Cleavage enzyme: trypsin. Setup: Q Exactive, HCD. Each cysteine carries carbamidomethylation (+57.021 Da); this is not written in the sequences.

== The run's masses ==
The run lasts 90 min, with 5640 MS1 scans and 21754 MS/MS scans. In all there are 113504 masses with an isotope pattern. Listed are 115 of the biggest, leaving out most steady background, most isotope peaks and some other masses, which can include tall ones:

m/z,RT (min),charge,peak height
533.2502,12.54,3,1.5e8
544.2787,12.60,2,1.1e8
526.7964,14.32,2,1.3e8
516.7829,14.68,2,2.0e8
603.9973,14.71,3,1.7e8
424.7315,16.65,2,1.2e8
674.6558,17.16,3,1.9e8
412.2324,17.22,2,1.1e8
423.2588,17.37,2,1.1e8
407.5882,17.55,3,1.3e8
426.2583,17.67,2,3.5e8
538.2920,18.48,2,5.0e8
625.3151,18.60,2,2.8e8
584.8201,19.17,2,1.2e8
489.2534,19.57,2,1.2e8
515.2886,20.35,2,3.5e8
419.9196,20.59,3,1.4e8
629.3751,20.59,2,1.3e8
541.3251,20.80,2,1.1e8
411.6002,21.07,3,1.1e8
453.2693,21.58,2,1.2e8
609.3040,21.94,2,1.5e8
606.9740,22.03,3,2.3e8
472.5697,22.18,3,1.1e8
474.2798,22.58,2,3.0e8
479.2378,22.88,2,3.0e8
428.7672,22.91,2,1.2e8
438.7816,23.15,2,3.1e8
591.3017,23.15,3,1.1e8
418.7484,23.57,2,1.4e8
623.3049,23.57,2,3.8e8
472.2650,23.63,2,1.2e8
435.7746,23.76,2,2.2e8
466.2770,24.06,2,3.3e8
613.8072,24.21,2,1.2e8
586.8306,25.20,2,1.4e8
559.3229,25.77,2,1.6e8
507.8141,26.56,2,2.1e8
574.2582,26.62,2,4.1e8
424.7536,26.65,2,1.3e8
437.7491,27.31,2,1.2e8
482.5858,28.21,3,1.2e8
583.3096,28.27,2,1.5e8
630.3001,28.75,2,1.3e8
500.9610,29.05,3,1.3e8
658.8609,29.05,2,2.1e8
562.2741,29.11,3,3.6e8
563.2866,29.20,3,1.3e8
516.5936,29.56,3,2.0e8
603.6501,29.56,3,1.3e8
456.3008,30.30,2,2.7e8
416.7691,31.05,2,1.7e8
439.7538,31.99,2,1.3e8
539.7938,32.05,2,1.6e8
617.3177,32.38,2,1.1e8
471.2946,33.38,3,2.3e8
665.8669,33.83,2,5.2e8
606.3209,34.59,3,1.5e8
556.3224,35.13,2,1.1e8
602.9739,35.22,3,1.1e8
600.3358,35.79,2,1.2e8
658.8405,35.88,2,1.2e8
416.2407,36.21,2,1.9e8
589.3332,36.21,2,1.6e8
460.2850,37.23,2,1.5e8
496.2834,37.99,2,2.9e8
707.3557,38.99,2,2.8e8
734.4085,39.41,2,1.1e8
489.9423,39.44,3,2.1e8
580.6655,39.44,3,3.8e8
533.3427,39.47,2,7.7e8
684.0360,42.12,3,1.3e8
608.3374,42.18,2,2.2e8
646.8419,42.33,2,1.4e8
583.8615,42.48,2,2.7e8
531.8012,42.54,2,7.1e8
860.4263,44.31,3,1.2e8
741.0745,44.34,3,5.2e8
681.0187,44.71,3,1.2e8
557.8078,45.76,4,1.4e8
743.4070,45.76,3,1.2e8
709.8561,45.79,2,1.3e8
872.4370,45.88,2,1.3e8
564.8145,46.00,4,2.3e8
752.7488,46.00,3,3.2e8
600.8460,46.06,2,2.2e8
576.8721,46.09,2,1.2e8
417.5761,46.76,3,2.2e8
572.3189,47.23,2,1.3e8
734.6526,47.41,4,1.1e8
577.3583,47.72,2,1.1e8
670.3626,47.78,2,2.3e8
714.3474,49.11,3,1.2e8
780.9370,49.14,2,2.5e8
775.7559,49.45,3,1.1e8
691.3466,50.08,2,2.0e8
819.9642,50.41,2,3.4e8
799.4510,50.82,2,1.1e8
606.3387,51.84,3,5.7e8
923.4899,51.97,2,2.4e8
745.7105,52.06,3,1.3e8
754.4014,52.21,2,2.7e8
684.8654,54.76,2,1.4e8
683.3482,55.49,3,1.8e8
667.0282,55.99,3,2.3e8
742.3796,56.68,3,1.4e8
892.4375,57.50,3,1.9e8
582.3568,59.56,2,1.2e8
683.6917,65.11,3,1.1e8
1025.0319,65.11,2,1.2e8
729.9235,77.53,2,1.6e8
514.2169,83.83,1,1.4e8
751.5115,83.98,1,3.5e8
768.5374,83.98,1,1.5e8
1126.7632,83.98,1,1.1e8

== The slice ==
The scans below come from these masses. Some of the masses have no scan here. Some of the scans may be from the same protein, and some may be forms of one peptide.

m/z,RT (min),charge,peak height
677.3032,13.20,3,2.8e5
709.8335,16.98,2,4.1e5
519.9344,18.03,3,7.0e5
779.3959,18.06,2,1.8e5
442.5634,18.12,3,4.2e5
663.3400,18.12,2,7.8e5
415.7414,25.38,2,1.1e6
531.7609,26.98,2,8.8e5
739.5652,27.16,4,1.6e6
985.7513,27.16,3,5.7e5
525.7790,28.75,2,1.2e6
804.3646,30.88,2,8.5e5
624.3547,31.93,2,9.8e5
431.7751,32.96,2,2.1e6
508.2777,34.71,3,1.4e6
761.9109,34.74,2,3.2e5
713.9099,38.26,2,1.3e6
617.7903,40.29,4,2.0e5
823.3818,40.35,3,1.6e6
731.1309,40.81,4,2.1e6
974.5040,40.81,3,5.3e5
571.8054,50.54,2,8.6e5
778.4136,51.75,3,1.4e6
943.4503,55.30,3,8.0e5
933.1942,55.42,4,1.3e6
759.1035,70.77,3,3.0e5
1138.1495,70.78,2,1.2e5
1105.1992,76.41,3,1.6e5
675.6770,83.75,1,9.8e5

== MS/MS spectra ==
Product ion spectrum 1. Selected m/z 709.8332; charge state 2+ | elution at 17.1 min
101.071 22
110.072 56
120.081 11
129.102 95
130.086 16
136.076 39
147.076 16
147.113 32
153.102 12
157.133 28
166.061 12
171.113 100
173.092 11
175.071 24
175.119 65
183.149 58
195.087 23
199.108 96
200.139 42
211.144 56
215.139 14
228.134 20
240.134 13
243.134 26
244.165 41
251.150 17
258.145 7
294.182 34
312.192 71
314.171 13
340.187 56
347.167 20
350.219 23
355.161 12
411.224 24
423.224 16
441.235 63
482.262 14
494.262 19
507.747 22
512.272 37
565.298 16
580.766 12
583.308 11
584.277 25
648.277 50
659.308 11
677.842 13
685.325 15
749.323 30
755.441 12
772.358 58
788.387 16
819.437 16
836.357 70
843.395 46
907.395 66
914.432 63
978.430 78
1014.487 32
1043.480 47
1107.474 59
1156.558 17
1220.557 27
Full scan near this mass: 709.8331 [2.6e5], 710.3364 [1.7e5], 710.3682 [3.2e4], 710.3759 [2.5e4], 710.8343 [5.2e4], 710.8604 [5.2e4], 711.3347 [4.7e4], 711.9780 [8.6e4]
Assigned peaks: 175.119 y1; 648.277 y5; 749.323 y6; 836.357 y7; 907.395 y8; 978.430 y9; 1107.474 y10; 1220.557 y11; 659.308 y12++; 199.108 b2; 312.192 b3; 441.235 b4; 512.272 b5; 583.308 b6; 584.277 y5-CH4SO; 685.325 y6-CH4SO; 772.358 y7-CH4SO; 843.395 y8-CH4SO; 914.432 y9-CH4SO; 1043.480 y10-CH4SO; 1156.558 y11-CH4SO; 294.182 b3-H2O; 423.224 b4-H2O; 494.262 b5-H2O; 565.298 b6-H2O; 171.113 a2; 183.149 int. PL-CO; 211.144 int. PL; 215.139 int. LE-CO; 243.134 int. LE; 314.171 int. LEA; 340.187 int. PLE; 411.224 int. PLEA; 482.262 int. PLEAA
Best match: TPLEAASTPNM(+15.99)DR
Assignment confidence: very high

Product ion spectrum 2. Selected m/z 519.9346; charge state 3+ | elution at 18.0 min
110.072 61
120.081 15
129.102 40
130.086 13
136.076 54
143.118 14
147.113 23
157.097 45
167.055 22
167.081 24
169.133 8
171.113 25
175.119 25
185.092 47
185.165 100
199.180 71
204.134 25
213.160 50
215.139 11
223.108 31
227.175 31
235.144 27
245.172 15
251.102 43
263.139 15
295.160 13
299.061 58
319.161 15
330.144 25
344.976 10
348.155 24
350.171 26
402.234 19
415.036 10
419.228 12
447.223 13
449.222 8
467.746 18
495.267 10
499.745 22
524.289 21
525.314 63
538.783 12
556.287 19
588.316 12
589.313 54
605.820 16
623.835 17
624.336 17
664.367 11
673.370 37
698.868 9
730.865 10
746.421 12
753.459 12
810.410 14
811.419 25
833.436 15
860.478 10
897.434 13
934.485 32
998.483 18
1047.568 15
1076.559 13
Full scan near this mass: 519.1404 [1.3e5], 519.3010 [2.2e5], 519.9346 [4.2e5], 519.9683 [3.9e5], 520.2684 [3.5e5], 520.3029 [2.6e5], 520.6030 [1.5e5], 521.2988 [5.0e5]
Assigned peaks: 175.119 y1; 589.313 y5; 295.160 y5++; 897.434 y8; 449.222 y8++; 998.483 y9; 499.745 y9++; 556.287 y10++; 605.820 y11++; 730.865 y13++; 185.092 b2; 348.155 b3; 447.223 b4; 525.314 y5-CH4SO; 833.436 y8-CH4SO; 934.485 y9-CH4SO; 467.746 y9-CH4SO++; 1047.568 y10-CH4SO; 524.289 y10-CH4SO++; 698.868 y13-CH4SO++; 167.081 b2-H2O; 330.144 b3-H2O; 157.097 a2; 419.228 a4; 350.171 int. SYV; 110.072 imm. H; 136.076 imm. Y
Best match: PSYVITGNHPVAM(+15.99)R
Assignment confidence: very high

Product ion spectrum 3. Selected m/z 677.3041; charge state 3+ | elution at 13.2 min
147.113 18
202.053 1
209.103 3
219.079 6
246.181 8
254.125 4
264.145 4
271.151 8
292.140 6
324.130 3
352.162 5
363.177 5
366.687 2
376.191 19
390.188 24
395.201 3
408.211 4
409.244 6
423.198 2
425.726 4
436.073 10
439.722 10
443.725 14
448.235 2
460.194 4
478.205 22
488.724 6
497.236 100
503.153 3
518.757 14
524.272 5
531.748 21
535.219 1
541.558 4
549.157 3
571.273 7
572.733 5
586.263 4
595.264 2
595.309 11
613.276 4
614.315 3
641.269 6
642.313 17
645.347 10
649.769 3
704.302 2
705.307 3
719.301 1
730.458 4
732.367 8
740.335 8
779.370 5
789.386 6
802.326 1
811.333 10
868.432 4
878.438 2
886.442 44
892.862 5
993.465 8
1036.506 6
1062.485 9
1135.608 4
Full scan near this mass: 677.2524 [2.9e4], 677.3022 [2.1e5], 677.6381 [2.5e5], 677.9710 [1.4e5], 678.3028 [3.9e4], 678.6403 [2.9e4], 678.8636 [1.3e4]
Assigned peaks: nothing assigned
Best match: no peptide assigned

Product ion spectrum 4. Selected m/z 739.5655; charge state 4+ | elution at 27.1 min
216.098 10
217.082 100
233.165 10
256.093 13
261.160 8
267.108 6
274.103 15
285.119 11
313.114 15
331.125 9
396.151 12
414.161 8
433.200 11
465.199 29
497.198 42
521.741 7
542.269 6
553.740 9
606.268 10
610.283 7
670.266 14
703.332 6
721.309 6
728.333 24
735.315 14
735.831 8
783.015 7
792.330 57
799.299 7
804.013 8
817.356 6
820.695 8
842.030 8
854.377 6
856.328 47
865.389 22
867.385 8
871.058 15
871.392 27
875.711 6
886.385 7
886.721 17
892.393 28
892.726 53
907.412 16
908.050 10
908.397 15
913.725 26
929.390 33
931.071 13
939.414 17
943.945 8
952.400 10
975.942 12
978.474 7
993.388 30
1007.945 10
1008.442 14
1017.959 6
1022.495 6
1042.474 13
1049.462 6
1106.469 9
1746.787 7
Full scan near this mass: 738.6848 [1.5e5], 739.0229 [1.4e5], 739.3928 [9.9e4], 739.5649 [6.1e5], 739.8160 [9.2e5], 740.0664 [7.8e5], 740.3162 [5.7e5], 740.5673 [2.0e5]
Assigned peaks: 670.266 y6; 856.328 y8; 993.388 y9; 497.198 y9++; 1106.469 y10; 553.740 y10++; 610.283 y11++; 867.385 y15++; 939.414 y17++; 1007.945 y18++; 721.309 y19+++; 804.013 y21+++; 842.030 y22+++; 875.711 y23+++; 913.725 y25+++; 217.082 b2; 274.103 b3; 331.125 b4; 256.093 b3-H2O; 313.114 b4-H2O; 414.161 b5-H2O; 216.098 int. TN; 1008.442 y18++ isotope
Best match: TDGGTNTFM(+15.99)HGSTYSYLLHGEGM(+31.99)SMGR
Assignment confidence: low
Next best: TDGGTNTFM(+15.99)HGSTYSYLLHGEGMSM(+31.99)GR, low

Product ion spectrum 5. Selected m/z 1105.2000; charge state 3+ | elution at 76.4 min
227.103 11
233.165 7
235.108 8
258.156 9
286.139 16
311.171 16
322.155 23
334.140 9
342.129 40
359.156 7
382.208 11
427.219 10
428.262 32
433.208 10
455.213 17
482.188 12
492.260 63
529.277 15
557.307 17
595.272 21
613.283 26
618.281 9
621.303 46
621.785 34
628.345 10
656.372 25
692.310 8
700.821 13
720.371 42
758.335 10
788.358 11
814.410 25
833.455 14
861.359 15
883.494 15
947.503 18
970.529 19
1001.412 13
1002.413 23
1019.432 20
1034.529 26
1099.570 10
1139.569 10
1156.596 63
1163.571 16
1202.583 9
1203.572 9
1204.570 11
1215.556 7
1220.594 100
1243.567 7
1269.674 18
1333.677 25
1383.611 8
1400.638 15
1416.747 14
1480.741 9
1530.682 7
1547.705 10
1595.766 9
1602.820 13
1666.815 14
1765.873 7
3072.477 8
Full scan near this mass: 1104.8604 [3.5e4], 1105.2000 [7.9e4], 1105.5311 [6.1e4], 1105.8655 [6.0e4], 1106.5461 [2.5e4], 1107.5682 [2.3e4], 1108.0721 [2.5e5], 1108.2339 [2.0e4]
Assigned peaks: 322.155 y2; 492.260 y4; 621.303 y5; 720.371 y6; 833.455 y7; 947.503 y8; 1034.529 y9; 1163.571 y10; 1220.594 y11; 1333.677 y12; 1480.741 y13; 1595.766 y14; 1666.815 y15; 1765.873 y16; 613.283 b6; 1019.432 b9; 1215.556 b11; 1400.638 b13; 1547.705 b14; 258.156 y2-CH4SO; 428.262 y4-CH4SO; 557.307 y5-CH4SO; 656.372 y6-CH4SO; 883.494 y8-CH4SO; 970.529 y9-CH4SO; 1099.570 y10-CH4SO; 1156.596 y11-CH4SO; 1202.583 y11-H2O; 1203.572 y11-NH3; 1269.674 y12-CH4SO; 1416.747 y13-CH4SO; 1602.820 y15-CH4SO; 482.188 b5-H2O; 595.272 b6-H2O; 758.335 b7-H2O; 1001.412 b9-H2O; 1002.413 b9-NH3; 1383.611 b13-NH3; 1530.682 b14-NH3; 227.103 int. PE; 286.139 int. VAD; 311.171 int. PVN; 334.140 int. ADF; 342.129 int. PED; 382.208 int. PVNA; 433.208 int. FVAD; 455.213 int. PEDI; 529.277 int. PVNAF; 618.281 int. PEDIY; 628.345 int. PVNAFV; 1204.570 y11-NH3 isotope
Best match: GTPEDIYNEPVNAFVADFIGESNIVEGIM(+15.99)R as its M+1 isotope
Assignment confidence: very high

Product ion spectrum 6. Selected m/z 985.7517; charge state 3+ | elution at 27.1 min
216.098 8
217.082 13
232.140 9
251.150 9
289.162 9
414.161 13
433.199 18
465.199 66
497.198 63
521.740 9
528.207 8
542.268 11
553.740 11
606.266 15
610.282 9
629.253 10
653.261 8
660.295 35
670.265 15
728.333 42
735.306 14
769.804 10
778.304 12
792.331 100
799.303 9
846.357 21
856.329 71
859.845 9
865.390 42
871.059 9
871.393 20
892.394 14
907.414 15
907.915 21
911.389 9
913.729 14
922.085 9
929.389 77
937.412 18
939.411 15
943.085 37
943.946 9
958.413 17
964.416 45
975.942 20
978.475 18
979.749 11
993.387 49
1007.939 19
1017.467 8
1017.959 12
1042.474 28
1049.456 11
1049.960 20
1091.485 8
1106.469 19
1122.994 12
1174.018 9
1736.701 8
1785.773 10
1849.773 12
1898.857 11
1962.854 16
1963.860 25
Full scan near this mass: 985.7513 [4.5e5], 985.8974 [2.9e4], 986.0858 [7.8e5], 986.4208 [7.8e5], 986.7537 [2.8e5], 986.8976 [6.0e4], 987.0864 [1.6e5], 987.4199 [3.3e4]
Assigned peaks: 232.140 y2; 670.265 y6; 799.303 y7; 856.329 y8; 993.387 y9; 497.198 y9++; 1106.469 y10; 553.740 y10++; 610.282 y11++; 939.411 y17++; 1007.939 y18++; 913.729 y25+++; 217.082 b2; 1736.701 b16; 1849.773 b17; 1962.854 b18; 414.161 b5-H2O; 528.207 b6-H2O; 629.253 b7-H2O; 653.261 b13-H2O++; 778.304 b15-H2O++; 859.845 b16-H2O++; 1785.773 b17-CH4SO; 1898.857 b18-CH4SO; 964.416 parent-CH4SO+++; 979.749 parent-H2O+++; 216.098 int. GGT; 1963.860 b18 isotope
Best match: TDGGTNTFM(+15.99)HGSTYSYLLHGEGM(+31.99)SMGR
Assignment confidence: very low
Next best: TDGGTNTFM(+15.99)HGSTYSYLLHGEGMSM(+31.99)GR, very low

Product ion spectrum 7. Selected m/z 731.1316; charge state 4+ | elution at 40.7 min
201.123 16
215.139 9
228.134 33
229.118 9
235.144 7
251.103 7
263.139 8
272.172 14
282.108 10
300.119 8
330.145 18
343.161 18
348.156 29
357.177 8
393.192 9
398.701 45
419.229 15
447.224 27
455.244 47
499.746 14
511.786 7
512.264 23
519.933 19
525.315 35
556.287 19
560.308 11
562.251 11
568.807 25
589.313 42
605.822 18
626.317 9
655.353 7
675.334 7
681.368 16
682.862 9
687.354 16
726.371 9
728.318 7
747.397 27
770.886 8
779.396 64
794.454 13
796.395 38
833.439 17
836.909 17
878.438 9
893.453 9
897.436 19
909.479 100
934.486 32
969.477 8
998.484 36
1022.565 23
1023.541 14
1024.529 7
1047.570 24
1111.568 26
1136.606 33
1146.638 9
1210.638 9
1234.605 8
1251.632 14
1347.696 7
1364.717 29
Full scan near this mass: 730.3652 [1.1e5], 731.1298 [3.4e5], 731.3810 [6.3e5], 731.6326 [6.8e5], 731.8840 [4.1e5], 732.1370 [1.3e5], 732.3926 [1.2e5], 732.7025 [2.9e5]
Compared with scan 2, the neutral mass is about 1363.72 Da heavier. Recurring here: scan 2's y5, y8, y9, y9++, y10++ and y11++.
Assigned peaks: 393.192 y3; 589.313 y5; 726.371 y6; 897.436 y8; 998.484 y9; 499.746 y9++; 1111.568 y10; 556.287 y10++; 1210.638 y11; 605.822 y11++; 687.354 y12++; 779.396 y14++; 519.933 y14+++; 836.909 y15++; 893.453 y16++; 681.368 b6; 794.454 b7; 909.479 b8; 455.244 b8++; 1022.565 b9; 511.786 b9++; 1136.606 b10; 568.807 b10++; 1364.717 b12; 682.862 b12++; 525.315 y5-CH4SO; 833.439 y8-CH4SO; 934.486 y9-CH4SO; 1047.570 y10-CH4SO; 1146.638 y11-CH4SO; 655.353 y12-CH4SO++; 747.397 y14-CH4SO++; 770.886 y14-NH3++; 1347.696 b12-NH3; 201.123 int. LD-CO; 215.139 int. IT; 228.134 int. IN; 229.118 int. LD; 235.144 int. YV-CO; 251.103 int. SY; 263.139 int. YV; 282.108 int. DPS-H2O; 300.119 int. DPS; 330.145 int. PSY-H2O; 343.161 int. DIN; 348.156 int. PSY; 357.177 int. DQL; 447.224 int. PSYV; 560.308 int. PSYVI
Best match: IPARDQLDINLDPSYVITGNHPVAM(+15.99)R
Assignment confidence: very high

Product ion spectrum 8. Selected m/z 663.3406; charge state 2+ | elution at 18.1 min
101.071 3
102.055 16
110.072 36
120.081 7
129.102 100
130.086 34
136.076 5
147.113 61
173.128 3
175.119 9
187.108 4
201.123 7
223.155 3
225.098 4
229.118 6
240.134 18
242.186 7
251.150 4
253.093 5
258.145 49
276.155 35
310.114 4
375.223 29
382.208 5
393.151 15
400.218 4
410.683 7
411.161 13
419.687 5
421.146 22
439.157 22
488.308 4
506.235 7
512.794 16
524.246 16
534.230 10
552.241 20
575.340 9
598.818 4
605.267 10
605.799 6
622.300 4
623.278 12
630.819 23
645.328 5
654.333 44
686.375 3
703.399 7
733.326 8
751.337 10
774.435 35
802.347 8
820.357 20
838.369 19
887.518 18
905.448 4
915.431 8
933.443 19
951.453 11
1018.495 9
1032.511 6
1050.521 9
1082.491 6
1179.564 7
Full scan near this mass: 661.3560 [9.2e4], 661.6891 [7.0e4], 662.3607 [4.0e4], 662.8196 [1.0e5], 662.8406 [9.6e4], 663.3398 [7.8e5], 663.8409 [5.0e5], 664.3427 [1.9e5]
Assigned peaks: 147.113 y1; 276.155 y2; 375.223 y3; 488.308 y4; 575.340 y5; 703.399 y6; 774.435 y7; 887.518 y8; 512.794 y9++; 598.818 y11++; 439.157 b4; 552.241 b5; 623.278 b6; 751.337 b7; 838.369 b8; 419.687 b8++; 951.453 b9; 1050.521 b10; 1179.564 b11; 129.102 y1-H2O; 130.086 y1-NH3; 258.145 y2-H2O; 686.375 y6-NH3; 421.146 b4-H2O; 534.230 b5-H2O; 605.267 b6-H2O; 733.326 b7-H2O; 820.357 b8-H2O; 410.683 b8-H2O++; 933.443 b9-H2O; 1032.511 b10-H2O; 102.055 a1; 411.161 a4; 524.246 a5; 654.333 parent-H2O++; 173.128 int. SI-CO; 201.123 int. SI; 223.155 int. HL-CO; 225.098 int. DH-CO; 229.118 int. VE; 251.150 int. HL; 253.093 int. DH; 310.114 int. GDH; 400.218 int. LAQS; 101.071 imm. Q; 110.072 imm. H
Best match: EGDHLAQSIVEK
Assignment confidence: very high

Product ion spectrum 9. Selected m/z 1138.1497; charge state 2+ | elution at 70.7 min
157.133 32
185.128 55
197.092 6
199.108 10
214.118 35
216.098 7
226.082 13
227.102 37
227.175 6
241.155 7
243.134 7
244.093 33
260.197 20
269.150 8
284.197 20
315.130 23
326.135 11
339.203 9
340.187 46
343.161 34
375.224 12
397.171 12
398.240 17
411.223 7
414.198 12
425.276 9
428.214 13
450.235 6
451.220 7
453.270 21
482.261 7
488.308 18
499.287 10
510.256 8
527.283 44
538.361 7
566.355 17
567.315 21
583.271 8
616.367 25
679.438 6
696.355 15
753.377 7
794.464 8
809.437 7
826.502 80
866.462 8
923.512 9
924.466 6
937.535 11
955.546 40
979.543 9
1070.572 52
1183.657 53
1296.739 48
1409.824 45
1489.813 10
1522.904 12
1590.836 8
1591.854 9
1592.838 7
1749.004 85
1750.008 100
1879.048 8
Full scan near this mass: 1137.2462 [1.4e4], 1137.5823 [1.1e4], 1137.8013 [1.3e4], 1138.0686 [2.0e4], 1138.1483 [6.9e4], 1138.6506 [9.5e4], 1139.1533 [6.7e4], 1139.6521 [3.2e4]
Assigned peaks: 260.197 y2; 375.224 y3; 488.308 y4; 616.367 y6; 826.502 y8; 955.546 y9; 1070.572 y10; 1183.657 y11; 1296.739 y12; 1409.824 y13; 1522.904 y14; 1749.004 y16; 185.128 b2; 284.197 b3; 398.240 b4; 527.283 b5; 753.377 b7; 866.462 b8; 979.543 b9; 937.535 y9-H2O; 510.256 b5-NH3; 157.133 a2; 499.287 a5; 199.108 int. EP-CO; 214.118 int. VN; 216.098 int. NE-CO; 226.082 int. NE-H2O; 227.102 int. EP; 227.175 int. IL; 243.134 int. EI; 244.093 int. NE; 339.203 int. PLGA; 340.187 int. PEI; 343.161 int. VNE; 453.270 int. PEIL; 566.355 int. PEILL; 567.315 int. PLGALD; 679.438 int. PEILLL; 1750.008 y16 isotope
Best match: AIVNEPEILLLDEPLGALDLK
Assignment confidence: very high

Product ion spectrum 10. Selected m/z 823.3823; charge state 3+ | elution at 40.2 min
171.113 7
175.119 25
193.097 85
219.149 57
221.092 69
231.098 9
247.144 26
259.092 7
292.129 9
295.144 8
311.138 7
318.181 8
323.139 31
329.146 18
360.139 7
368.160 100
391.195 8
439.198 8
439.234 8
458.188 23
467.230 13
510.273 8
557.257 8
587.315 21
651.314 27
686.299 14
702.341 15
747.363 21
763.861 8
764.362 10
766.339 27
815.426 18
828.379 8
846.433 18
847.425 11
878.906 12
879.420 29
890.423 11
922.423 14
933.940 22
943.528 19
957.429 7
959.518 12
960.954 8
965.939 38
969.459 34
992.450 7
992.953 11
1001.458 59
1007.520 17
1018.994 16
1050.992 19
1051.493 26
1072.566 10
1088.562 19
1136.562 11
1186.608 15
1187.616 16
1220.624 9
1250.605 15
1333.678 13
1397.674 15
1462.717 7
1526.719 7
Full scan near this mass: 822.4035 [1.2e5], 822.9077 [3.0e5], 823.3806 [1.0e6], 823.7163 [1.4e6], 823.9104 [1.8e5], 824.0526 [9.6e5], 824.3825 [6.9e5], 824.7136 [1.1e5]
Assigned peaks: 175.119 y1; 651.314 y5; 766.339 y6; 879.420 y7; 1007.520 y8; 1136.562 y9; 1250.605 y10; 1397.674 y11; 1526.719 y12; 763.861 y12++; 828.379 y13++; 878.906 y14++; 922.423 y15++; 965.939 y16++; 1001.458 y17++; 1050.992 y18++; 221.092 b2; 368.160 b3; 467.230 b4; 587.315 y5-CH4SO; 702.341 y6-CH4SO; 815.426 y7-CH4SO; 1072.566 y9-CH4SO; 1186.608 y10-CH4SO; 1333.678 y11-CH4SO; 1462.717 y12-CH4SO; 890.423 y15-CH4SO++; 933.940 y16-CH4SO++; 957.429 y16-NH3++; 969.459 y17-CH4SO++; 992.450 y17-H2O++; 992.953 y17-NH3++; 1018.994 y18-CH4SO++; 193.097 a2; 439.234 a4; 171.113 int. VA; 219.149 int. FV-CO; 231.098 int. TE; 247.144 int. FV; 259.092 int. EE; 311.138 int. YF; 318.181 int. FVA; 360.139 int. TEE; 764.362 y12++ isotope; 1051.493 y18++ isotope; 1187.616 y10-CH4SO isotope
Best match: GYFVASSTEEFNEKIDSM(+15.99)LER
Assignment confidence: very high

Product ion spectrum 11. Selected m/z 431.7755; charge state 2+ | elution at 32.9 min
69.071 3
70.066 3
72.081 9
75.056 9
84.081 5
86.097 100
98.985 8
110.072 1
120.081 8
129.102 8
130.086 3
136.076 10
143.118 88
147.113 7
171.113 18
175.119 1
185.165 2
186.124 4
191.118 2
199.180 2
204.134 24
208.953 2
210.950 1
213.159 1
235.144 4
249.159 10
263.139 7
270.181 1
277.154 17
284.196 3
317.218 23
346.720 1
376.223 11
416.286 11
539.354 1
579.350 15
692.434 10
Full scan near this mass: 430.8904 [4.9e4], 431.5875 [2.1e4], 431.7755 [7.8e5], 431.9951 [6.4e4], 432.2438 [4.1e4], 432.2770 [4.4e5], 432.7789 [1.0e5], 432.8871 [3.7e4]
Assigned peaks: 147.113 y1; 204.134 y2; 317.218 y3; 416.286 y4; 579.350 y5; 692.434 y6; 346.720 y6++; 171.113 b2; 284.196 b3; 129.102 y1-H2O; 130.086 y1-NH3; 186.124 y2-H2O; 143.118 a2; 185.165 int. VI-CO; 213.159 int. VI; 235.144 int. YV-CO; 249.159 int. IY-CO; 263.139 int. YV; 270.181 int. VIG; 277.154 int. IY; 376.223 int. IYV; 72.081 imm. V; 84.081 imm. K-NH3; 86.097 imm. L/I; 136.076 imm. Y
Best match: GIIYVIGK
Assignment confidence: very high

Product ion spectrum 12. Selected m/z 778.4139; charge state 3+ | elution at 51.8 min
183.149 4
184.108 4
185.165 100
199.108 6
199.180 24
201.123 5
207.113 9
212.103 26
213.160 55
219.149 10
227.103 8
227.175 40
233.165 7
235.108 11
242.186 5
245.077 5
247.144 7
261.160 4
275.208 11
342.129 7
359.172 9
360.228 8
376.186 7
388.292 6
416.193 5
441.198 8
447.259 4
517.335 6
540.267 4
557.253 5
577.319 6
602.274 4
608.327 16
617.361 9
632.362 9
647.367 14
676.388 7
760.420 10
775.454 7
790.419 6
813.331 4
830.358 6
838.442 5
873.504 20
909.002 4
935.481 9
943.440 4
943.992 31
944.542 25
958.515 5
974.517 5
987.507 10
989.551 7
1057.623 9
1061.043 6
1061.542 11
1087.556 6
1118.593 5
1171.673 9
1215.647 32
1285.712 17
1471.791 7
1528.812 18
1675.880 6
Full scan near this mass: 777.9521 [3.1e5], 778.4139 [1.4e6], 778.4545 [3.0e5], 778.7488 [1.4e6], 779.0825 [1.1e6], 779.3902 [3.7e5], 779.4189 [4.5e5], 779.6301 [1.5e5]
Assigned peaks: 275.208 y2; 388.292 y3; 517.335 y4; 632.362 y5; 760.420 y6; 873.504 y7; 944.542 y8; 1057.623 y9; 1171.673 y10; 1285.712 y11; 1471.791 y12; 1528.812 y13; 1675.880 y14; 838.442 y14++; 943.992 y16++; 987.507 y17++; 1061.043 y18++; 213.160 b2; 360.228 b3; 447.259 b4; 935.481 y16-NH3++; 185.165 a2; 184.108 int. PN-CO; 207.113 int. FS-CO; 212.103 int. PN; 233.165 int. IF-CO; 235.108 int. FS; 242.186 int. LK; 245.077 int. DE; 261.160 int. IF; 359.172 int. PNF; 416.193 int. PNFG; 602.274 int. PNFGW; 1061.542 y18++ isotope
Best match: VIFSPNFGWNNIALQDELKK
Assignment confidence: very high

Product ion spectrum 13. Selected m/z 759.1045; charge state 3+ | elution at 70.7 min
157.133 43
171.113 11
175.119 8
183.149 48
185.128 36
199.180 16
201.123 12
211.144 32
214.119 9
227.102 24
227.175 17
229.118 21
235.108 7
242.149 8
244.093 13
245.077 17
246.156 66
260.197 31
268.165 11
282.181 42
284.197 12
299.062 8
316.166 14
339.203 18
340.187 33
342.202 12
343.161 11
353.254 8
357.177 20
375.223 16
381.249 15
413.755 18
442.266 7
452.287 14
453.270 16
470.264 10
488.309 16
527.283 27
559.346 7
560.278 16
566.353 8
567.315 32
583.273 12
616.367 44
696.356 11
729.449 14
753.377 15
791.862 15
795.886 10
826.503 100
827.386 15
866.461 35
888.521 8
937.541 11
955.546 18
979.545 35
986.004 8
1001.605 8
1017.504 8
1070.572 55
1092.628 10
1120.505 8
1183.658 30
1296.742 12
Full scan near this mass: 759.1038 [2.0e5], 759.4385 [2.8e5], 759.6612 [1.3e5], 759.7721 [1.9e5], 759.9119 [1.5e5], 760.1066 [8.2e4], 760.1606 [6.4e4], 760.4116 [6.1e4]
Same neutral mass as scan 9, in a different charge state and at about the same time. Shared peaks include scan 9's y3, y4, y6, y8, y9, y10, y11 and y12.
Assigned peaks: 260.197 y2; 375.223 y3; 488.309 y4; 559.346 y5; 616.367 y6; 729.449 y7; 826.503 y8; 413.755 y8++; 955.546 y9; 1070.572 y10; 1183.658 y11; 1296.742 y12; 185.128 b2; 284.197 b3; 527.283 b5; 753.377 b7; 866.461 b8; 979.545 b9; 1092.628 b10; 937.541 y9-H2O; 157.133 a2; 171.113 int. LG; 183.149 int. PL-CO; 199.180 int. IL-CO; 201.123 int. LD-CO; 211.144 int. PL; 214.119 int. VN; 227.102 int. EP; 227.175 int. IL; 229.118 int. LD; 242.149 int. LGA; 244.093 int. NE; 245.077 int. DE; 268.165 int. PLG; 339.203 int. PLGA; 340.187 int. PEI; 342.202 int. LLD; 343.161 int. VNE; 357.177 int. GALD; 452.287 int. PLGAL; 453.270 int. PEIL; 566.353 int. PEILL; 567.315 int. PLGALD
Best match: AIVNEPEILLLDEPLGALDLK
Assignment confidence: high

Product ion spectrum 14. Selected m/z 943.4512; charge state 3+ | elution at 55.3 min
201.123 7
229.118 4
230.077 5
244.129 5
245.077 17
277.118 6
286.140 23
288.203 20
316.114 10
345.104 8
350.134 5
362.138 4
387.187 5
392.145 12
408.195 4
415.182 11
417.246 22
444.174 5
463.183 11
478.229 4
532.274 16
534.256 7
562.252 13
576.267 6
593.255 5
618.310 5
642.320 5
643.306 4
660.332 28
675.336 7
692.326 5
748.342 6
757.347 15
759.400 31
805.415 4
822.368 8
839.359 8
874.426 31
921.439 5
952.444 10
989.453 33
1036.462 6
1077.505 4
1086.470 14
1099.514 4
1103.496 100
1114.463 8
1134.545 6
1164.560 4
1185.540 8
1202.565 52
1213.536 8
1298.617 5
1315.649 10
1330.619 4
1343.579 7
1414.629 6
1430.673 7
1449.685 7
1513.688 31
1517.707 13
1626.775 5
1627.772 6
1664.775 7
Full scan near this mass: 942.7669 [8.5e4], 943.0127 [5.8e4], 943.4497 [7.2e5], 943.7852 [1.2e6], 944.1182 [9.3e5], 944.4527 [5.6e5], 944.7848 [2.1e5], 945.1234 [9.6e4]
Assigned peaks: 288.203 y2; 417.246 y3; 532.274 y4; 660.332 y5; 759.400 y6; 874.426 y7; 989.453 y8; 1103.496 y9; 1202.565 y10; 1315.649 y11; 1430.673 y12; 1517.707 y13; 1664.775 y14; 1077.505 y18++; 286.140 b3; 415.182 b4; 562.252 b5; 675.336 b6; 822.368 b7; 921.439 b8; 1036.462 b9; 1164.560 b10; 1513.688 b13; 757.347 b13++; 1626.775 b14; 642.320 y5-H2O; 643.306 y5-NH3; 1086.470 y9-NH3; 1185.540 y10-NH3; 1298.617 y11-NH3; 1449.685 b13-CH4SO; 748.342 b13-H2O++; 387.187 a4; 534.256 a5; 201.123 int. DI-CO; 229.118 int. DI; 230.077 int. ND; 244.129 int. DK; 245.077 int. DE; 277.118 int. EF; 316.114 int. ADE; 345.104 int. NDD; 350.134 int. FSD; 362.138 int. M(+15.99)VD; 392.145 int. DEF; 408.195 int. FIM(+15.99); 444.174 int. VNDD; 463.183 int. ADEF; 478.229 int. DKFS; 1627.772 b14 isotope
Best match: VADEFIM(+15.99)VDKFSDIVNDDVQDELR
Assignment confidence: very high

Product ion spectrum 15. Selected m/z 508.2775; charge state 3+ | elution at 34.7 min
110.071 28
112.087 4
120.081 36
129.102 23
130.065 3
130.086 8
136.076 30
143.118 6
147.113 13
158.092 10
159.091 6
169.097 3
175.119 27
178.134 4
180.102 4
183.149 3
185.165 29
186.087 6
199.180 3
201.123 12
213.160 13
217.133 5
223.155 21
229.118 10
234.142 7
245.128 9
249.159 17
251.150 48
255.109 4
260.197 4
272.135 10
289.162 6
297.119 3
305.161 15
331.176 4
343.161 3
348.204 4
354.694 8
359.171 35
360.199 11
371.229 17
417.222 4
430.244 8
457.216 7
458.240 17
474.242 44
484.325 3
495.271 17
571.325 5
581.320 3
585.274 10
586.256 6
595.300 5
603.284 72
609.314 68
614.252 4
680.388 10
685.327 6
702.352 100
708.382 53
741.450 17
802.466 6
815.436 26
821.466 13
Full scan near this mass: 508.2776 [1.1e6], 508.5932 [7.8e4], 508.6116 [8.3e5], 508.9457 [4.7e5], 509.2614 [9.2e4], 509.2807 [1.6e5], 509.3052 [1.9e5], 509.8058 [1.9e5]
Assigned peaks: 175.119 y1; 289.162 y2; 360.199 y3; 474.242 y4; 603.284 y5; 702.352 y6; 815.436 y7; 251.150 b2; 348.204 b3; 495.271 b4; 609.314 b5; 305.161 b5++; 708.382 b6; 354.694 b6++; 821.466 b7; 158.092 y1-NH3; 272.135 y2-NH3; 457.216 y4-NH3; 585.274 y5-H2O; 586.256 y5-NH3; 685.327 y6-NH3; 223.155 a2; 581.320 a5; 680.388 a6; 185.165 int. VL-CO; 186.087 int. NA; 201.123 int. VE-CO; 213.160 int. VL; 217.133 int. PF-CO; 229.118 int. VE; 245.128 int. PF; 343.161 int. VEN; 359.171 int. PFN; 458.240 int. PFNV; 571.325 int. PFNVL; 110.071 imm. H; 112.087 imm. R-NH3; 120.081 imm. F
Best match: HLPFNVLVENANR
Assignment confidence: very high

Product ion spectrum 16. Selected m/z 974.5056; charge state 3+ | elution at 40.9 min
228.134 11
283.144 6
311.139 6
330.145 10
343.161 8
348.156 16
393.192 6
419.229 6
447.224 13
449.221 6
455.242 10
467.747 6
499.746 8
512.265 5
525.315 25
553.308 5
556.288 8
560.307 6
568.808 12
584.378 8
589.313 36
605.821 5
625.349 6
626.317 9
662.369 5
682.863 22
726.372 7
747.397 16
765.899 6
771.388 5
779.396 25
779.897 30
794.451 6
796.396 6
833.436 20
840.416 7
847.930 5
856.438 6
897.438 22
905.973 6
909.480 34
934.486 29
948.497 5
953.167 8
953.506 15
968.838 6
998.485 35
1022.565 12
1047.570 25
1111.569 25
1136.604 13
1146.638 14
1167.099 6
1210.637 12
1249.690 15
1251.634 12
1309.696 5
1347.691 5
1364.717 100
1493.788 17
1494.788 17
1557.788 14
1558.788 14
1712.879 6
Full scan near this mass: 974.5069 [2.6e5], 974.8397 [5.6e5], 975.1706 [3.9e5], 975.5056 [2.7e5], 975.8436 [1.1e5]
Same neutral mass as scan 7, in a different charge state and at about the same time. Recurring here: scan 7's y8, y9, y9++, y10, y10++, y11, y11++ and y14++.
Assigned peaks: 393.192 y3; 589.313 y5; 726.372 y6; 840.416 y7; 897.438 y8; 449.221 y8++; 998.485 y9; 499.746 y9++; 1111.569 y10; 556.288 y10++; 1210.637 y11; 605.821 y11++; 1557.788 y14; 779.396 y14++; 553.308 b5; 794.451 b7; 909.480 b8; 455.242 b8++; 1022.565 b9; 1136.604 b10; 568.808 b10++; 1249.690 b11; 625.349 b11++; 1364.717 b12; 682.863 b12++; 856.438 b15++; 905.973 b16++; 1167.099 b21++; 662.369 y6-CH4SO; 833.436 y8-CH4SO; 934.486 y9-CH4SO; 467.747 y9-CH4SO++; 1047.570 y10-CH4SO; 1146.638 y11-CH4SO; 1309.696 y12-CH4SO; 1493.788 y14-CH4SO; 747.397 y14-CH4SO++; 1347.691 b12-NH3; 765.899 b14-H2O++; 847.930 b15-NH3++; 953.506 b17-H2O++; 525.315 a5; 953.167 parent-CH4SO+++; 228.134 int. IN; 330.145 int. PSY-H2O; 343.161 int. DIN; 348.156 int. PSY; 447.224 int. PSYV; 560.307 int. PSYVI; 779.897 y14++ isotope; 1494.788 y14-CH4SO isotope; 1558.788 y14 isotope
Best match: IPARDQLDINLDPSYVITGNHPVAM(+15.99)R
Assignment confidence: very high

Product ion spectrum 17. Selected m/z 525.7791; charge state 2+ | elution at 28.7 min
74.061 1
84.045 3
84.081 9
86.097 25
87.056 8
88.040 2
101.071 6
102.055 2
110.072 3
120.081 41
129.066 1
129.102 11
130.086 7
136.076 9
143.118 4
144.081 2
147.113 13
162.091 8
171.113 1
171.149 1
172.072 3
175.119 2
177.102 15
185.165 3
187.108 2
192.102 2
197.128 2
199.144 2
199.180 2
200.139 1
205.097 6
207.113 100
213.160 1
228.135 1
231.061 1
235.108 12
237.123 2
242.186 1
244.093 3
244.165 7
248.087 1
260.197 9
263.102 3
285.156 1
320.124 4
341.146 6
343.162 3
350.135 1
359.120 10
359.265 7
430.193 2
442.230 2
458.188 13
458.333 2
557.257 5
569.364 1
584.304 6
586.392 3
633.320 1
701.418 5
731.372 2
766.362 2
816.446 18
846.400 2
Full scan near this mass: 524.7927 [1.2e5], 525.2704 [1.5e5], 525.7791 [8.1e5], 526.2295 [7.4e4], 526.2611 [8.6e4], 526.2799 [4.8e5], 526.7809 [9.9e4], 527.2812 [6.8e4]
Assigned peaks: 147.113 y1; 260.197 y2; 359.265 y3; 458.333 y4; 586.392 y5; 701.418 y6; 816.446 y7; 235.108 b2; 350.135 b3; 129.102 y1-H2O; 130.086 y1-NH3; 242.186 y2-H2O; 569.364 y5-NH3; 207.113 a2; 171.149 int. VV-CO; 185.165 int. VL-CO; 199.144 int. VV; 200.139 int. QV-CO; 213.160 int. VL; 228.135 int. QV; 231.061 int. DD; 244.093 int. DQ; 263.102 int. FD; 343.162 int. DQV; 359.120 int. DDQ; 442.230 int. DQVV; 458.188 int. DDQV; 84.045 imm. Q-NH3; 84.081 imm. K-NH3; 86.097 imm. L/I; 88.040 imm. D; 101.071 imm. Q; 120.081 imm. F
Best match: SFDDQVVLK
Assignment confidence: very high

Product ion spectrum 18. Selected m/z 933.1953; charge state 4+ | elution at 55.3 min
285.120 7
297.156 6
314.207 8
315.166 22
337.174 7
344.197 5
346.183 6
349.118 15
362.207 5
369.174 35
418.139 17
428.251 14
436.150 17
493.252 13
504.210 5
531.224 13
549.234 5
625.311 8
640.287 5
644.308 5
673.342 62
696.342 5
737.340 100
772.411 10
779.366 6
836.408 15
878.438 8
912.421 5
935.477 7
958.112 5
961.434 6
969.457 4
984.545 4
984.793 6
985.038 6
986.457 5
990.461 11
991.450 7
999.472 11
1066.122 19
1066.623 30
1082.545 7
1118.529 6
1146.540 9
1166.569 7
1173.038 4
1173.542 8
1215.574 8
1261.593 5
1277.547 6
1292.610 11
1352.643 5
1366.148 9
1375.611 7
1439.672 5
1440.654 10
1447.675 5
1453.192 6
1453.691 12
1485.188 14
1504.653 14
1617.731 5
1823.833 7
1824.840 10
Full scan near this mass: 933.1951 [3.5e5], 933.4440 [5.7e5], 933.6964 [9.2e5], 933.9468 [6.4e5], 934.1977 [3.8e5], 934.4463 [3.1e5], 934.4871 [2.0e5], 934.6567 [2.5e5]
Assigned peaks: 346.183 y3; 493.252 y4; 640.287 y5; 737.340 y6; 369.174 y6++; 836.408 y7; 999.472 y8; 1146.540 y9; 1375.611 y11; 1504.653 y12; 1617.731 y13; 1173.038 y20++; 912.421 y24+++; 958.112 y25+++; 1485.188 y26++; 990.461 y26+++; 349.118 b3; 436.150 b4; 549.234 b5; 1292.610 b24++; 1366.148 b25++; 1447.675 b26++; 673.342 y6-CH4SO; 337.174 y6-CH4SO++; 772.411 y7-CH4SO; 935.477 y8-CH4SO; 1082.545 y9-CH4SO; 1440.654 y12-CH4SO; 1453.192 y26-CH4SO++; 285.120 b3-CH4SO; 418.139 b4-H2O; 531.224 b5-H2O; 644.308 b6-H2O; 297.156 int. NSI-H2O; 314.207 int. SII; 315.166 int. NSI; 428.251 int. NSII; 625.311 int. PHGSFV; 1173.542 y20++ isotope; 1453.691 y26-CH4SO++ isotope
Best match: SM(+15.99)NSIIVPHGSFVAYAGLDHIENDFYVPM(+15.99)FGNR
Assignment confidence: very high

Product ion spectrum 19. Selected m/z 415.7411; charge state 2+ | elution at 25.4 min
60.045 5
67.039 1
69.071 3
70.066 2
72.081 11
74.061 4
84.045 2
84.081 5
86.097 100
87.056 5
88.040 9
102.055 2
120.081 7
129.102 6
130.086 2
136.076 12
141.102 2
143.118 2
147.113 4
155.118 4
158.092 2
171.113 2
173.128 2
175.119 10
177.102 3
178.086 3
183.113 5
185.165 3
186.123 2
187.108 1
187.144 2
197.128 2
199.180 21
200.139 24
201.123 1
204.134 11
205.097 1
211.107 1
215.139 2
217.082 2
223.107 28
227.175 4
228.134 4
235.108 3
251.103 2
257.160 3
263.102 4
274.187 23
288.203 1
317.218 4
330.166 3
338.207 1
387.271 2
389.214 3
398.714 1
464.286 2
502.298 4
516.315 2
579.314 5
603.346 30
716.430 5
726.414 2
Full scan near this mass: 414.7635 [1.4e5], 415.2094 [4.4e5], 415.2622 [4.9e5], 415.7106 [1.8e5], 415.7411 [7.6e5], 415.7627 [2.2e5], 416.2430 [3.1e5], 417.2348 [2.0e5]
Assigned peaks: 175.119 y1; 274.187 y2; 389.214 y3; 502.298 y4; 603.346 y5; 716.430 y6; 228.134 b2; 158.092 y1-NH3; 257.160 y2-NH3; 211.107 b2-NH3; 87.056 a1; 200.139 a2; 187.144 int. LT-CO; 197.128 int. LT-H2O; 215.139 int. LT; 330.166 int. TLD; 72.081 imm. V; 74.061 imm. T; 86.097 imm. L/I; 88.040 imm. D
Best match: NLTLDVR
Assignment confidence: very high

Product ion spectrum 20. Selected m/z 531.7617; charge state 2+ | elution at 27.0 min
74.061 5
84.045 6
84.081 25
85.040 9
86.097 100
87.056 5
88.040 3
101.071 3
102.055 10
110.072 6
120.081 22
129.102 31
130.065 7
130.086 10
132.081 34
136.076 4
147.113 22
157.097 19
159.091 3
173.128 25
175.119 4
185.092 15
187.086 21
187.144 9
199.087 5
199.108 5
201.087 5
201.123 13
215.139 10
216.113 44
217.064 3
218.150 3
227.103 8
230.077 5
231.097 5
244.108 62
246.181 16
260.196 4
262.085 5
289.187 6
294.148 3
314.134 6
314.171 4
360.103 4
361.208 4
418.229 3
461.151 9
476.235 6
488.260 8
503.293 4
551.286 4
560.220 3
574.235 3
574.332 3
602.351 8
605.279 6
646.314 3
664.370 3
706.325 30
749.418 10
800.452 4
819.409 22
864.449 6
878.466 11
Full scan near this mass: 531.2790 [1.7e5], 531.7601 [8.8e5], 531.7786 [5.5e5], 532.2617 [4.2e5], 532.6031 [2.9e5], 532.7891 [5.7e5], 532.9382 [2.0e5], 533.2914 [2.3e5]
Assigned peaks: 147.113 y1; 246.181 y2; 361.208 y3; 476.235 y4; 605.279 y5; 706.325 y6; 819.409 y7; 244.108 b2; 129.102 y1-H2O; 130.086 y1-NH3; 216.113 a2; 187.144 int. IT-CO; 215.139 int. IT; 231.097 int. TE; 360.103 int. EDD; 461.151 int. TEDD; 74.061 imm. T; 84.045 imm. E-H2O; 84.081 imm. K-NH3; 86.097 imm. L/I; 88.040 imm. D; 102.055 imm. E; 159.091 imm. W
Best match: GWITEDDVK
Assignment confidence: very high
Likely co-fragmented peptide: SPEFALEAAK (2+), giving 185.092 b2; 218.150 y2; 289.187 y3; 314.134 b3; 418.229 y4; 602.351 y6; 749.418 y7; 878.466 y8

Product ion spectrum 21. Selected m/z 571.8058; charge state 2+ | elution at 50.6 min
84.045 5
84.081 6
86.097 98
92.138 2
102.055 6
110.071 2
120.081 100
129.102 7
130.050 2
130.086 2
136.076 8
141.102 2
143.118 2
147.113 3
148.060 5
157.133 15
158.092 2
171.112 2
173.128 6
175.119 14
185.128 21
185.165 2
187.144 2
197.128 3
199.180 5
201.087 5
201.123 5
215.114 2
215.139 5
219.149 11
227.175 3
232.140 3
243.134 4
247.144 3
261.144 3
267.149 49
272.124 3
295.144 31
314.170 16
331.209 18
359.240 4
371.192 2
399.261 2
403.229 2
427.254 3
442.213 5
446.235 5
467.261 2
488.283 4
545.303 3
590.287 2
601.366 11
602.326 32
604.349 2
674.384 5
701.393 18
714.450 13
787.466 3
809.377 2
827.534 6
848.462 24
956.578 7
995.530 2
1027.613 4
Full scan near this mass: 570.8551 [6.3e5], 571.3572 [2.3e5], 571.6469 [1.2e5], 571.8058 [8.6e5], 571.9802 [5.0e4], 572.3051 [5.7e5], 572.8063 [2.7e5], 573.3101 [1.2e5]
Assigned peaks: 175.119 y1; 232.140 y2; 331.209 y3; 446.235 y4; 545.303 y5; 602.326 y6; 701.393 y7; 848.462 y8; 995.530 y9; 295.144 b2; 442.213 b3; 158.092 y1-NH3; 215.114 y2-NH3; 267.149 a2; 219.149 int. FV-CO; 247.144 int. FV; 272.124 int. GVD; 314.170 int. VDV; 371.192 int. VGVD; 120.081 imm. F
Best match: FFFVGVDVGR
Assignment confidence: very high

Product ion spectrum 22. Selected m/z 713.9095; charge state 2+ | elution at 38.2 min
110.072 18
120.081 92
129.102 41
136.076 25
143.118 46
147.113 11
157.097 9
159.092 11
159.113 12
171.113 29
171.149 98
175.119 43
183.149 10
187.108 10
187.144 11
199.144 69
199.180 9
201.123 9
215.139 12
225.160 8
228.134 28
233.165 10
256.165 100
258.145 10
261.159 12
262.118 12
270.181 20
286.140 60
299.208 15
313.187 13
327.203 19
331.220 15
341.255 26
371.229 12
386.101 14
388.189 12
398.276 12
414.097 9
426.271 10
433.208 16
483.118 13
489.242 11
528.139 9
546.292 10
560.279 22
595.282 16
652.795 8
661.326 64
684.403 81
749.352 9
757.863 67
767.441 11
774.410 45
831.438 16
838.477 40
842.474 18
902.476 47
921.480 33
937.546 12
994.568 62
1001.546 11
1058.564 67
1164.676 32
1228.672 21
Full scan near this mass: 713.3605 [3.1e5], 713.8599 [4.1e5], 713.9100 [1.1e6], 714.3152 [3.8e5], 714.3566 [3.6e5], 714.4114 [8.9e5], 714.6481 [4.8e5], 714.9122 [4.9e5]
Assigned peaks: 175.119 y1; 684.403 y6; 831.438 y7; 902.476 y8; 1001.546 y9; 1058.564 y10; 1228.672 y12; 199.144 b2; 256.165 b3; 426.271 b5; 767.441 y7-CH4SO; 838.477 y8-CH4SO; 937.546 y9-CH4SO; 994.568 y10-CH4SO; 1164.676 y12-CH4SO; 171.149 a2; 398.276 a5; 228.134 int. GIG; 270.181 int. VGI; 327.203 int. VGIG
Best match: VVGIGVAM(+15.99)PGLIER
Assignment confidence: very high

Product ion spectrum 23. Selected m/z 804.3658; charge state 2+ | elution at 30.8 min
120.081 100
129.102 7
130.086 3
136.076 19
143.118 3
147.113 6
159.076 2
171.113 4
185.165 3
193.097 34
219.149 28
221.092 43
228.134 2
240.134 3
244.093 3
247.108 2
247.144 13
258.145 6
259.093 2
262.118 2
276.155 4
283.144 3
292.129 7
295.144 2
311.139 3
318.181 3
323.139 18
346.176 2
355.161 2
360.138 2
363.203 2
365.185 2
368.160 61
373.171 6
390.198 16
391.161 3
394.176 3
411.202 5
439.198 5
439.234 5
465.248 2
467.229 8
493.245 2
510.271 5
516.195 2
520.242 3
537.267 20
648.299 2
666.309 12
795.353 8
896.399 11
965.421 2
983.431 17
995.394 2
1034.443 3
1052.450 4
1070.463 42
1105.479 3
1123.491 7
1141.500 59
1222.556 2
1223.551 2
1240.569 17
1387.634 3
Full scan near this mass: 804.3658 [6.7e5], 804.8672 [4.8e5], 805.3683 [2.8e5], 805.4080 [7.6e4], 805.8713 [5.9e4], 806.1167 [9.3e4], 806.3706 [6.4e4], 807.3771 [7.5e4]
Compared with scan 10, this peptide measures about 860.41 Da lighter. The peaks in common include that scan's b2, b3 and b4. Moved by the same mass: that scan's y8 to 147.113 (y1 here), y9 to 276.155 (y2 here), y10 to 390.198 (y3 here), y11 to 537.267 (y4 here), y12 to 666.309 (y5 here).
Assigned peaks: 147.113 y1; 276.155 y2; 390.198 y3; 537.267 y4; 666.309 y5; 795.353 y6; 896.399 y7; 983.431 y8; 1070.463 y9; 1141.500 y10; 1240.569 y11; 1387.634 y12; 221.092 b2; 368.160 b3; 467.229 b4; 129.102 y1-H2O; 130.086 y1-NH3; 258.145 y2-H2O; 373.171 y3-NH3; 520.242 y4-NH3; 648.299 y5-H2O; 965.421 y8-H2O; 1052.450 y9-H2O; 1123.491 y10-H2O; 1222.556 y11-H2O; 1223.551 y11-NH3; 193.097 a2; 439.234 a4; 143.118 int. VA-CO; 159.076 int. AS; 171.113 int. VA; 219.149 int. FV-CO; 244.093 int. NE; 247.144 int. FV; 259.093 int. EE; 262.118 int. FN; 283.144 int. YF-CO; 311.139 int. YF; 318.181 int. FVA; 360.138 int. TEE; 391.161 int. EFN; 120.081 imm. F; 136.076 imm. Y
Best match: GYFVASSTEEFNEK
Assignment confidence: very high

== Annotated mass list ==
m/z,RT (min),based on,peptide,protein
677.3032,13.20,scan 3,unlabelled,-
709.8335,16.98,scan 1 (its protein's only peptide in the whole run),TPLEAASTPNM(+15.99)DR,apgM1 (rests on one peptide)
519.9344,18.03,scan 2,PSYVITGNHPVAM(+15.99)R,purP
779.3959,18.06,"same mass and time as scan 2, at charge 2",PSYVITGNHPVAM(+15.99)R,purP
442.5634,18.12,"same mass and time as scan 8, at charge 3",EGDHLAQSIVEK,ROK family protein (A3DCE9)
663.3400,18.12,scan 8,EGDHLAQSIVEK,ROK family protein (A3DCE9)
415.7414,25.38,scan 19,NLTLDVR,potA
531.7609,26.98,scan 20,GWITEDDVK,purP
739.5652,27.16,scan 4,TDGGTNTFM(+15.99)HGSTYSYLLHGEGM(+31.99)SMGR (site uncertain),purP
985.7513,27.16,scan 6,TDGGTNTFM(+15.99)HGSTYSYLLHGEGM(+31.99)SMGR (only a guess),"purP, if the peptide is right"
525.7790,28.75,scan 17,SFDDQVVLK,potA
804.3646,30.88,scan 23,GYFVASSTEEFNEK,purP
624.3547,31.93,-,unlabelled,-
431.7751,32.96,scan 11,GIIYVIGK,ROK family protein (A3DCE9)
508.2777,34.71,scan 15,HLPFNVLVENANR,ROK family protein (A3DCE9)
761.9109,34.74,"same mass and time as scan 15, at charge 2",HLPFNVLVENANR,ROK family protein (A3DCE9)
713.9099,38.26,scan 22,VVGIGVAM(+15.99)PGLIER,ROK family protein (A3DCE9)
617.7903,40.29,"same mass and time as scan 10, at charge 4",GYFVASSTEEFNEKIDSM(+15.99)LER,purP
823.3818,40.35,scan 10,GYFVASSTEEFNEKIDSM(+15.99)LER,purP
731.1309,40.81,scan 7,IPARDQLDINLDPSYVITGNHPVAM(+15.99)R,purP
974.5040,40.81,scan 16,IPARDQLDINLDPSYVITGNHPVAM(+15.99)R,purP
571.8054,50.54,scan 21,FFFVGVDVGR,ROK family protein (A3DCE9)
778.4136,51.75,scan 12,VIFSPNFGWNNIALQDELKK,ROK family protein (A3DCE9)
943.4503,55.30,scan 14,VADEFIM(+15.99)VDKFSDIVNDDVQDELR,purP
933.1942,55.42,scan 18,SM(+15.99)NSIIVPHGSFVAYAGLDHIENDFYVPM(+15.99)FGNR,purP
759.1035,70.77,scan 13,AIVNEPEILLLDEPLGALDLK,potA
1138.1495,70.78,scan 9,AIVNEPEILLLDEPLGALDLK,potA
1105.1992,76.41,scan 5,GTPEDIYNEPVNAFVADFIGESNIVEGIM(+15.99)R as its M+1 isotope,potA
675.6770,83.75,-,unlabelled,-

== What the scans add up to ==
- Scans 2, 4, 7, 10, 14, 16, 18, 20 and 23: 8 peptides of 5-formaminoimidazole-4-carboxamide-1-(beta)-D-ribofuranosyl 5'-monophosphate synthetase (purP, O27269, Methanothermobacter thermautotrophicus). These scans cover residues 62-118, 167-196, 241-266 and 317-343 of its 363 residues. Scan 6 may belong here too.
- Scans 5, 9, 13, 17 and 19: 4 peptides of Spermidine/putrescine import ATP-binding protein PotA (potA, A3DDF6, Acetivibrio thermocellus). These scans cover residues 15-30, 150-170 and 219-248 of its 352 residues.
- Scans 8, 11, 12, 15, 21 and 22: 6 peptides of ROK family protein (Cthe_0390, A3DCE9, Acetivibrio thermocellus). These scans cover residues 57-64, 83-92, 144-157, 162-194 and 309-320 of its 404 residues.